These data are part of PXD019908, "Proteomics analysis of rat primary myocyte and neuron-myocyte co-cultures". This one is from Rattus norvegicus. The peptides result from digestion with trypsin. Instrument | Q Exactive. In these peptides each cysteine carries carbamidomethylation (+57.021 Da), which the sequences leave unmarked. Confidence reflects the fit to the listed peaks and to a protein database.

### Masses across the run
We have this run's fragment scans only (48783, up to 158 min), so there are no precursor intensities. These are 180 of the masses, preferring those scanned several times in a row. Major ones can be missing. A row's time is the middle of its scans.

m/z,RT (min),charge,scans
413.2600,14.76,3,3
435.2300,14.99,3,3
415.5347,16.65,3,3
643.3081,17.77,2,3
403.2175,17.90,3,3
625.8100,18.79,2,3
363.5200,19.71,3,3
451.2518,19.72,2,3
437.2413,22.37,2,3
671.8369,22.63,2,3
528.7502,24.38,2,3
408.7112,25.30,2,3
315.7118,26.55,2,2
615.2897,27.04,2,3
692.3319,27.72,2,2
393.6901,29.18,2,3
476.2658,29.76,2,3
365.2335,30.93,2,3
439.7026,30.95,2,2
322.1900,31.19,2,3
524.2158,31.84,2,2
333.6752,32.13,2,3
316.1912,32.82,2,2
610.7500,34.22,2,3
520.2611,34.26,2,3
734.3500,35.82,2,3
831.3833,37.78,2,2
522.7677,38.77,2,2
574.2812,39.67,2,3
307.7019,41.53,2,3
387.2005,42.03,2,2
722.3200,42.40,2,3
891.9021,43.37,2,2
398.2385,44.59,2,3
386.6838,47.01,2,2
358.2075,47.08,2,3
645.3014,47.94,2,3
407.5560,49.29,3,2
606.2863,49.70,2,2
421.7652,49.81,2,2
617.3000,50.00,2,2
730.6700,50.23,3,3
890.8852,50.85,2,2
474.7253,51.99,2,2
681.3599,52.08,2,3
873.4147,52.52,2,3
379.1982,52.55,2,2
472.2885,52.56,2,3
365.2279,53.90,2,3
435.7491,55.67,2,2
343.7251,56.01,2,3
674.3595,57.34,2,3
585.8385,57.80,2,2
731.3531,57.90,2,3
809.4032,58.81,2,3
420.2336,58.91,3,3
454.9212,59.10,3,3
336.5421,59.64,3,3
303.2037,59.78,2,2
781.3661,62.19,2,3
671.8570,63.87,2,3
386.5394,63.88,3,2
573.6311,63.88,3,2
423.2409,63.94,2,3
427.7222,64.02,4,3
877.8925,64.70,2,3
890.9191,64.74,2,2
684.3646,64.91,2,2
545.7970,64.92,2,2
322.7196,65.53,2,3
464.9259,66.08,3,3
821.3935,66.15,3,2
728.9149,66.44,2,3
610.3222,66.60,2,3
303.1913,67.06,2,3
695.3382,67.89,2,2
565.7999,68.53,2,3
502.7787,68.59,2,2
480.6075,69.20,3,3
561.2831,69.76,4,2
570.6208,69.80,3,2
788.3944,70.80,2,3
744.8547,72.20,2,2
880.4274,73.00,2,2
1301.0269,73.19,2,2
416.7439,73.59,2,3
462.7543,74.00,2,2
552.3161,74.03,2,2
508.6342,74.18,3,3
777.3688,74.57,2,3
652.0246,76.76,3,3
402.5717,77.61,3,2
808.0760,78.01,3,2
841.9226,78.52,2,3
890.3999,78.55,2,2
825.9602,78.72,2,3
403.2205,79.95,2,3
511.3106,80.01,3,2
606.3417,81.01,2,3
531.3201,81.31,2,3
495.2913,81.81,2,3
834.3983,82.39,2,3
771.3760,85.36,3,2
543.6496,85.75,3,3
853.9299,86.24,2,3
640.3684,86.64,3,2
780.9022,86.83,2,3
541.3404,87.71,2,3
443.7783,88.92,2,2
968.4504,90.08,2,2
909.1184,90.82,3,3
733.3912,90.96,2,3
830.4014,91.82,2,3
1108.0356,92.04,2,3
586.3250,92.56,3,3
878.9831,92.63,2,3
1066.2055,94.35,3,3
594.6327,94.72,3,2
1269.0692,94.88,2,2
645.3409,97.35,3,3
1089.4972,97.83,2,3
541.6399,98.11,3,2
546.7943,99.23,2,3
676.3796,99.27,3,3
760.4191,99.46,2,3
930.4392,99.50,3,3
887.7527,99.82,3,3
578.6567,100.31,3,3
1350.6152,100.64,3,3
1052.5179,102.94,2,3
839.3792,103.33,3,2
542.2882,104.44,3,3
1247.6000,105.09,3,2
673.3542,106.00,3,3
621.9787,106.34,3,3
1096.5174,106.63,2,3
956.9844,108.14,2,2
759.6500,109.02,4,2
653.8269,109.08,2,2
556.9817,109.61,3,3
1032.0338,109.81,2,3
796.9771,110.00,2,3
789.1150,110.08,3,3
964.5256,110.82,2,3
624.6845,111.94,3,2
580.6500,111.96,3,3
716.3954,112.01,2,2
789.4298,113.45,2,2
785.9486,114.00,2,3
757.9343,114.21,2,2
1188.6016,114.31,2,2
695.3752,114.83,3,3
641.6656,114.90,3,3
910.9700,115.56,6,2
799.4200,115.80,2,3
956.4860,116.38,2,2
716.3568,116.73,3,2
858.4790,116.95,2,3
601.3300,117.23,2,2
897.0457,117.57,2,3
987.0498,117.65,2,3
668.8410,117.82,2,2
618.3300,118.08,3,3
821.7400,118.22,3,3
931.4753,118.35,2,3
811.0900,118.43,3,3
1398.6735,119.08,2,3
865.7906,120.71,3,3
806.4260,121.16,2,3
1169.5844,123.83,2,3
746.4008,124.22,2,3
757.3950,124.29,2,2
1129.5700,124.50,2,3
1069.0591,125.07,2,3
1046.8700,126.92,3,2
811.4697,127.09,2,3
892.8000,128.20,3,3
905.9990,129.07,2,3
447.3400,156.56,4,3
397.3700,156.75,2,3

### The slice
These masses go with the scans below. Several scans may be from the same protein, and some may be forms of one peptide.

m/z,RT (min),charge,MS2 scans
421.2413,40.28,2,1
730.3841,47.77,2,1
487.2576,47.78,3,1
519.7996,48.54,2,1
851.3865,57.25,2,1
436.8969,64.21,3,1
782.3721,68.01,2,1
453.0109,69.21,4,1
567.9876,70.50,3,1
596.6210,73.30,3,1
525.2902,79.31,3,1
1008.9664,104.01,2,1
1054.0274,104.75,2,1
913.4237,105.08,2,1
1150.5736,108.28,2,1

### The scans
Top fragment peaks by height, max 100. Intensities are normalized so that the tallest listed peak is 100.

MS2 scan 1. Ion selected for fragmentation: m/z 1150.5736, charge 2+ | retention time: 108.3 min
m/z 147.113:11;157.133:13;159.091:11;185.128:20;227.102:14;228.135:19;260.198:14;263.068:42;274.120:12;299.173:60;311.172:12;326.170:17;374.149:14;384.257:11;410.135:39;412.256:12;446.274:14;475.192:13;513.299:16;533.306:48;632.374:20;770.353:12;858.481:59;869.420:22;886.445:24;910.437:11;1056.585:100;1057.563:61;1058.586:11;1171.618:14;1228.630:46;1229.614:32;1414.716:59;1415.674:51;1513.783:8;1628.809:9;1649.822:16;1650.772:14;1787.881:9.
Rank 1: ALNLTCNVWGDPTPEVSWLK
Estimated confidence: very strong
Assigned peaks:
- y9, 1056.585
- b3, 299.173
- y7, 858.481
- y12, 1414.716
- y4, 533.306
- y11, 1228.630
- b8, 886.445
- b8-NH3, 869.420
- y5, 632.374
- b2, 185.128
- int LN, 228.135
- int PEV, 326.170
- b5, 513.299
- y2, 260.198
- y3, 446.274
- int CNV, 374.149
- int PE, 227.102
- y10, 1171.618
- b15-H2O, 1650.772
- a2, 157.133
- b7-NH3, 770.353
- b4, 412.256
- int SW, 274.120
- Imm-W, 159.091
- y1, 147.113
- y13, 1513.783

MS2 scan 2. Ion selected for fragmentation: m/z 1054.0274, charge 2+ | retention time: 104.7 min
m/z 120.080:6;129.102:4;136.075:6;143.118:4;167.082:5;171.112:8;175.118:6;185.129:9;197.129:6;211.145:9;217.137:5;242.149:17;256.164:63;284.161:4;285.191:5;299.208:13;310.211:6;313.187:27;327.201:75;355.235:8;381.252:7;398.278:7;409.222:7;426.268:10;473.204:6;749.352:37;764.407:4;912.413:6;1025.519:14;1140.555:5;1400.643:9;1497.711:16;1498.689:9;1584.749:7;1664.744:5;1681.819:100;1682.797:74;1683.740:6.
Rank 1: AAIAVPSPPYDITCLESFR
Estimated confidence: very strong
Assigned peaks:
- y14, 1681.819
- b4, 327.201
- b3, 256.164
- y12 2+, 749.352
- y12, 1497.711
- y8, 1025.519
- a4, 299.208
- b5, 426.268
- y11, 1400.643
- int AI, 185.129
- int AIAV, 355.235
- int AV, 171.112
- y3, 409.222
- y13, 1584.749
- Imm-F, 120.080
- int VP, 197.129
- y7, 912.413
- int PPYD, 473.204
- y1, 175.118
- Imm-Y, 136.075
- y9, 1140.555
- y14-NH3, 1664.744
- int VPS, 284.161
- int AV-CO, 143.118

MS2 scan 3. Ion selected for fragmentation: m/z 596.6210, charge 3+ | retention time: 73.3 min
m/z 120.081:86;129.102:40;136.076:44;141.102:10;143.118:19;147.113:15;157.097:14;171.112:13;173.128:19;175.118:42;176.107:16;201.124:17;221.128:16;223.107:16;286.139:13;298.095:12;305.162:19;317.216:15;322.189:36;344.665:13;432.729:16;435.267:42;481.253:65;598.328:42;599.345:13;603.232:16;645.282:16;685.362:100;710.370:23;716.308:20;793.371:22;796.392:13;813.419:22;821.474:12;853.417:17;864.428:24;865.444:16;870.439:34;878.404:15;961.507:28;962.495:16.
Rank 1: FTCHGLTTGQSYIFR
Estimated confidence: very strong
Assigned peaks:
- y5, 685.362
- Imm-F, 120.081
- Imm-Y, 136.076
- y1, 175.118
- y3, 435.267
- y4, 598.328
- y2, 322.189
- y7, 870.439
- y6, 813.419
- b6, 716.308
- int GL-CO, 143.118
- y2-NH3, 305.162
- y7-NH3, 853.417
- a2, 221.128
- b5, 603.232
- y6-NH3, 796.392
- int GL, 171.112
- int CH, 298.095

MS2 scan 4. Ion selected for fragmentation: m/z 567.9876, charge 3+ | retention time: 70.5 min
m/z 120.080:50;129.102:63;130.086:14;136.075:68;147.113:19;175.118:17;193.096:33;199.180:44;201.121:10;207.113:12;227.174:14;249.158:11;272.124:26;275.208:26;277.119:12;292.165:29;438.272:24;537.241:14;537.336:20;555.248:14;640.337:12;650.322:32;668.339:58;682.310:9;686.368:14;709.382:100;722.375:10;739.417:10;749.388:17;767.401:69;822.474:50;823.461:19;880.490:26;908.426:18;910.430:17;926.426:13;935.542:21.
Rank 1: ATGHSTLVLIGDVYKK
Estimated confidence: very strong
Assigned peaks:
- y6, 709.382
- b8, 767.401
- Imm-Y, 136.075
- y1-H2O, 129.102
- b7, 668.339
- y7, 822.474
- int LI-CO, 199.180
- b7-H2O, 650.322
- int YK, 292.165
- b9, 880.490
- y2, 275.208
- int GDV, 272.124
- y3, 438.272
- y8, 935.542
- y4, 537.336
- y1, 147.113
- b8-H2O, 749.388
- b6, 555.248
- int LI, 227.174
- y1-NH3, 130.086
- b6-H2O, 537.241
- a7, 640.337

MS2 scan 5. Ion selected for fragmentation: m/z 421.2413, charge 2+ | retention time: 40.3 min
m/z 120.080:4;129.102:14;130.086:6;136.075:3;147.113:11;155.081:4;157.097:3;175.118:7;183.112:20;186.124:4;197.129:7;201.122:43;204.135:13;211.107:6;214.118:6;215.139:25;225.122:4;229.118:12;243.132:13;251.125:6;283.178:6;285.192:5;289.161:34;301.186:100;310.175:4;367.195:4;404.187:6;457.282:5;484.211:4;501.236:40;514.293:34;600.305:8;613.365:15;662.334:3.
Rank 1: EVVGGVPGK
Estimated confidence: very strong
Assigned peaks:
- y3, 301.186
- a2, 201.122
- y6, 514.293
- y7, 613.365
- y1-H2O, 129.102
- y2, 204.135
- b2, 229.118
- y1, 147.113
- int VP, 197.129
- y3-H2O, 283.178
- b2-H2O, 211.107
- y1-NH3, 130.086
- int VGG, 214.118
- y5, 457.282
- int PG, 155.081
- b3-H2O, 310.175
- b4-H2O, 367.195
- y2-H2O, 186.124
- int VG, 157.097

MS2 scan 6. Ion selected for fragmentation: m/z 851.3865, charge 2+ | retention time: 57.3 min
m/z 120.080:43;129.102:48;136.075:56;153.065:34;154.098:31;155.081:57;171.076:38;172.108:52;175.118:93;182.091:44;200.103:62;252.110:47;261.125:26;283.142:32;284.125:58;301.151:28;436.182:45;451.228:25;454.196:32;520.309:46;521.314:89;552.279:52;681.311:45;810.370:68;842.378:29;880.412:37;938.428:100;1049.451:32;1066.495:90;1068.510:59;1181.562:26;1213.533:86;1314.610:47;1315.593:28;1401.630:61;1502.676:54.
Rank 1: QATSTFQQEETFER
Estimated confidence: very strong
Assigned peaks:
- y7, 938.428
- y1, 175.118
- y8, 1066.495
- y9, 1213.533
- y6, 810.370
- b2, 200.103
- y11, 1401.630
- b3-NH3, 284.125
- y12, 1502.676
- a2, 172.108
- y4, 552.279
- y10, 1314.610
- y5, 681.311
- b2-H2O, 182.091
- Imm-F, 120.080
- b3-H2O, 283.142
- y8-NH3, 1049.451
- parent-H2O 2+, 842.378
- b3, 301.151
- y3, 451.228

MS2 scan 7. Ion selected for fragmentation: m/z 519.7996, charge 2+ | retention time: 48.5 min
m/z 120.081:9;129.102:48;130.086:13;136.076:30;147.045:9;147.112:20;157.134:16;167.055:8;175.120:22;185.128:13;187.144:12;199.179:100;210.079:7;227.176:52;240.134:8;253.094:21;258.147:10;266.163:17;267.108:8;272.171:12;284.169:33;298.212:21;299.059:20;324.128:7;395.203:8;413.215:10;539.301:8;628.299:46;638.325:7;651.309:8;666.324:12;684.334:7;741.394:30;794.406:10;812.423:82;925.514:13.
Rank 1: LLALSQEHK
Estimated confidence: very strong
Assigned peaks:
- a2, 199.179
- y7, 812.423
- b2, 227.176
- y1-H2O, 129.102
- y5, 628.299
- y2, 284.169
- y6, 741.394
- b3, 298.212
- y1, 147.112
- y2-H2O, 266.163
- int LA-CO, 157.134
- y1-NH3, 130.086
- y8, 925.514
- int LA, 185.128
- y7-H2O, 794.406
- y3, 413.215
- y3-H2O, 395.203
- int EH, 267.108

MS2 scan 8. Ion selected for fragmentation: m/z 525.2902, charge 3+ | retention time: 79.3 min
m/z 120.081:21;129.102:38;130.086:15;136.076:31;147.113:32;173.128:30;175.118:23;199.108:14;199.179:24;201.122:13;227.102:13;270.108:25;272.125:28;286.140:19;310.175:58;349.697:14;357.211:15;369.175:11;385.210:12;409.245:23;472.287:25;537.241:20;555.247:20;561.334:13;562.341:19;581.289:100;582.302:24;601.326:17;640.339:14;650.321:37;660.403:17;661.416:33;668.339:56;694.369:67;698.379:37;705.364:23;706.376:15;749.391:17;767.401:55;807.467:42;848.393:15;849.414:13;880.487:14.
Compared with scan 4, this peptide measures about 128.09 Da lighter. Shared peaks include that scan's b6, b7, b8, b9 and y1. Shifted by that mass: that scan's y3 to 310.175 (y2 here), y4 to 409.245 (y3 here), y6 to 581.289 (y5 here), y7 to 694.369 (y6 here), y8 to 807.467 (y7 here).
Rank 1: ATGHSTLVLIGDVYK
Estimated confidence: very strong
Assigned peaks:
- y5, 581.289
- y6, 694.369
- y2, 310.175
- b7, 668.339
- b8, 767.401
- y7, 807.467
- y1-H2O, 129.102
- b7-H2O, 650.321
- y1, 147.113
- Imm-Y, 136.076
- int GDV, 272.125
- b14-H2O 2+, 705.364
- y3, 409.245
- b6-H2O, 537.241
- b6, 555.247
- int IGD, 286.140
- b8-H2O, 749.391
- y1-NH3, 130.086
- a7, 640.339
- b9, 880.487
- int IGDV, 385.210

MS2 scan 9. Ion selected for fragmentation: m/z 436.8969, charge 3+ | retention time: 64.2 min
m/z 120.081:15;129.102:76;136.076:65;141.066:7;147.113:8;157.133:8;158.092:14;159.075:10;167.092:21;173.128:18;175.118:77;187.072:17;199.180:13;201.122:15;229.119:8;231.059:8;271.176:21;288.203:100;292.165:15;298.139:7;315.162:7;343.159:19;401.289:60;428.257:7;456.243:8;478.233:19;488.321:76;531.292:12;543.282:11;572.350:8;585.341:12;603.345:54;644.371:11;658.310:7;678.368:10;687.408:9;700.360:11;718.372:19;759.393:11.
Rank 1: YKGELDDSLLR
Estimated confidence: very strong
Assigned peaks:
- y2, 288.203
- y1, 175.118
- y4, 488.321
- Imm-Y, 136.076
- y3, 401.289
- y5, 603.345
- y2-NH3, 271.176
- y6, 718.372
- b4, 478.233
- int SL-CO, 173.128
- int GE, 187.072
- int SL, 201.122
- b2, 292.165
- y1-NH3, 158.092
- y5-H2O, 585.341
- y6-H2O, 700.360
- int GE-CO, 159.075
- int LD, 229.119
- int DD, 231.059

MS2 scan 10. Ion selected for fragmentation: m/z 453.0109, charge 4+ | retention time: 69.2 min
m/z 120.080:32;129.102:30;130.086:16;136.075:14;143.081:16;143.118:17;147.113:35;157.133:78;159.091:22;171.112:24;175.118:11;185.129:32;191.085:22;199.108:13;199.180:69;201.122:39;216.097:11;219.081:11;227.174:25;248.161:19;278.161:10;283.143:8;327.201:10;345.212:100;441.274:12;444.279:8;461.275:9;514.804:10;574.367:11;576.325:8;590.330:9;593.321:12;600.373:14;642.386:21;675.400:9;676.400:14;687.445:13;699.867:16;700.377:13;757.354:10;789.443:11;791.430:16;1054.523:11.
Rank 1: LLALSQEHKFPTVPTK
Estimated confidence: very strong
Assigned peaks:
- y3, 345.212
- int LA-CO, 157.133
- a2, 199.180
- int LS, 201.122
- y1, 147.113
- int LA, 185.129
- Imm-F, 120.080
- y1-H2O, 129.102
- b2, 227.174
- int PT-CO, 171.112
- y6, 642.386
- y2, 248.161
- y12 2+, 699.867
- y1-NH3, 130.086
- int PT, 199.108
- y7, 789.443
- int SQ, 216.097
- y3-H2O, 327.201
- y4, 444.279

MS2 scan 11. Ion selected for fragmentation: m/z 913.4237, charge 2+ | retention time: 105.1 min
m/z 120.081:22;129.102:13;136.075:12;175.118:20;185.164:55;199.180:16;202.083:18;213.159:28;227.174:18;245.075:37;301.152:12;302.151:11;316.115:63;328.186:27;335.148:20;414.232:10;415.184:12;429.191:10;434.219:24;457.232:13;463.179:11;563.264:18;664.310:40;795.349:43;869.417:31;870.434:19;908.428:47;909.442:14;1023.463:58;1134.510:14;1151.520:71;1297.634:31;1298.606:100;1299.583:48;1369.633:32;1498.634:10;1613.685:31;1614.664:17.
Rank 1: LVDEAFQDLMTEVCR
Estimated confidence: very strong
Assigned peaks:
- y10, 1298.606
- y9, 1151.520
- int DEA, 316.115
- y8, 1023.463
- a2, 185.164
- y7, 908.428
- y6, 795.349
- y5, 664.310
- int DE, 245.075
- y11, 1369.633
- y13, 1613.685
- b2, 213.159
- b3, 328.186
- y3, 434.219
- Imm-F, 120.081
- y1, 175.118
- y2, 335.148
- y4, 563.264
- y9-NH3, 1134.510
- b4, 457.232
- int VDEA, 415.184
- int DEAF, 463.179

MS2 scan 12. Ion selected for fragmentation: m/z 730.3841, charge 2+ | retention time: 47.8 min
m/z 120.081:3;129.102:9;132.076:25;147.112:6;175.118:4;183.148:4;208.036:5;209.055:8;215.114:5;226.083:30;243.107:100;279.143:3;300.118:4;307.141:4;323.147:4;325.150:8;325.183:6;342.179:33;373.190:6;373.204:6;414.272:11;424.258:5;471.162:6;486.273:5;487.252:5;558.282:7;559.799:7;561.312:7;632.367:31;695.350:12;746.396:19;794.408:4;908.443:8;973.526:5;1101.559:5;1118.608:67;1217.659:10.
Rank 1: NQVPINVHANPEK
Estimated confidence: very strong
Assigned peaks:
- b2, 243.107
- y10, 1118.608
- b3, 342.179
- b2-NH3, 226.083
- y6, 695.350
- y11, 1217.659
- y1-H2O, 129.102
- b3-NH3, 325.150
- y8, 908.443
- y10 2+, 559.799
- int PINVH, 561.312
- y5, 558.282
- y1, 147.112
- y3, 373.204
- int QVP, 325.183
- b9, 973.526
- a2, 215.114
- y10-NH3, 1101.559
- y4, 487.252
- int HAN, 323.147
- y7, 794.408

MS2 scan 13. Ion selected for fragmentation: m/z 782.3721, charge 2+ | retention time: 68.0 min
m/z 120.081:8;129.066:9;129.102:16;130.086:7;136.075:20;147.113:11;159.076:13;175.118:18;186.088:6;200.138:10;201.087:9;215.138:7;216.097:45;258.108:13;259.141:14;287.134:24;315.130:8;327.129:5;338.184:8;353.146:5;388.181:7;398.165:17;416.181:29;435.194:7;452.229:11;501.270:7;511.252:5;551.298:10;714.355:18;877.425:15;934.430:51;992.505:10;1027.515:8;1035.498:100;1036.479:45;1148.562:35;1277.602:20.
Rank 1: TGGAEITGYYVNYR
Estimated confidence: very strong
Assigned peaks:
- y8, 1035.498
- y7, 934.430
- b3, 216.097
- y9, 1148.562
- b5, 416.181
- b4, 287.134
- Imm-Y, 136.075
- y10, 1277.602
- y5, 714.355
- y1, 175.118
- b5-H2O, 398.165
- y6, 877.425
- a4, 259.141
- int GAE, 258.108
- b2, 159.076
- y3, 452.229
- y4, 551.298
- int GA, 129.066
- int AE, 201.087
- y2, 338.184
- int GGAE, 315.130
- y3-NH3, 435.194
- a5, 388.181
- int IT, 215.138
- int GGA, 186.088
- b6-H2O, 511.252

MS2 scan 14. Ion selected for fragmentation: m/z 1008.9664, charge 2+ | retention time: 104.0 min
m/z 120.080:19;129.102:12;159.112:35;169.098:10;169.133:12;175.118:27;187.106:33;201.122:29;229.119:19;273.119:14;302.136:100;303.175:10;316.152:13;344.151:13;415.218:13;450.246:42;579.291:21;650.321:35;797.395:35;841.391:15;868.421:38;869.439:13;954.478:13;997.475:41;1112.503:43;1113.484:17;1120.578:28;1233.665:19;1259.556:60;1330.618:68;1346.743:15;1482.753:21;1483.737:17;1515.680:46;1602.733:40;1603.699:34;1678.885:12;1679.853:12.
Rank 1: SVDLSGQAFDEAFAEFQR
Estimated confidence: very strong
Assigned peaks:
- b3, 302.136
- y11, 1330.618
- y10, 1259.556
- y13, 1515.680
- y9, 1112.503
- y3, 450.246
- y8, 997.475
- y14, 1602.733
- y7, 868.421
- y5, 650.321
- a2, 159.112
- y6, 797.395
- b2, 187.106
- int LS, 201.122
- y1, 175.118
- y4, 579.291
- int DL, 229.119
- Imm-F, 120.080
- int SGQ, 273.119
- int DLS, 316.152
- b4, 415.218
- y2, 303.175
- b2-H2O, 169.098

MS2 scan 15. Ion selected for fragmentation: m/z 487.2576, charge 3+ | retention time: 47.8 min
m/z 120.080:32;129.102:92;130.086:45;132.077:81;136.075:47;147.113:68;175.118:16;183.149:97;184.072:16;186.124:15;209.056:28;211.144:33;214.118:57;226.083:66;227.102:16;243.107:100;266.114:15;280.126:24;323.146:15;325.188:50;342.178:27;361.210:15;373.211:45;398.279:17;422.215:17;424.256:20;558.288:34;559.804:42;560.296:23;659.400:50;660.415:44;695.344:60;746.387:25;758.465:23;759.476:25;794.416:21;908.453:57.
Same neutral mass as scan 12, in a different charge state and at about the same time. Recurring here: scan 12's b3, y1, y3, y5, y6, y7, y8 and y10 2+.
Rank 1: NQVPINVHANPEK
Estimated confidence: very strong
Assigned peaks:
- b2, 243.107
- y1-H2O, 129.102
- y1, 147.113
- b2-NH3, 226.083
- y6, 695.344
- y8, 908.453
- int QVP, 325.188
- y1-NH3, 130.086
- y3, 373.211
- y10 2+, 559.804
- y5, 558.288
- b3, 342.178
- y7, 794.416
- int VPIN, 424.256
- int NVHA, 422.215
- int HAN, 323.146

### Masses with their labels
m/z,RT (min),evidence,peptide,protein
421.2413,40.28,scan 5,EVVGGVPGK,Myom1
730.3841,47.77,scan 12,NQVPINVHANPEK,Myom1
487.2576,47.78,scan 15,NQVPINVHANPEK,Myom1
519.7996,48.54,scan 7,LLALSQEHK,Myom1
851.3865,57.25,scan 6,QATSTFQQEETFER,Myom1
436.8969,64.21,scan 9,YKGELDDSLLR,Myom1
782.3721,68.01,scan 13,TGGAEITGYYVNYR,Myom1
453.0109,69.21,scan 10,LLALSQEHKFPTVPTK,Myom1
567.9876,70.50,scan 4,ATGHSTLVLIGDVYKK,Myom1
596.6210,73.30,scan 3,FTCHGLTTGQSYIFR,Myom1
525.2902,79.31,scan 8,ATGHSTLVLIGDVYK,Myom1
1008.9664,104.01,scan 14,SVDLSGQAFDEAFAEFQR,Myom1
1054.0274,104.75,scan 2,AAIAVPSPPYDITCLESFR,Myom1
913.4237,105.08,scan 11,LVDEAFQDLMTEVCR,Myom1
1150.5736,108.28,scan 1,ALNLTCNVWGDPTPEVSWLK,Myom1

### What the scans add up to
- Scans 1, 2, 3, 4, 5, 6, 7, 8, 9, 10, 11, 12, 13, 14 and 15: 14 peptides of Myomesin 1 (Myom1, A0ABK0L9T6). These scans cover residues 229-242, 317-329, 376-386, 799-813, 836-854, 867-889, 1139-1154, 1232-1247, 1350-1364, 1450-1467 and 1496-1515 of its 1592 residues.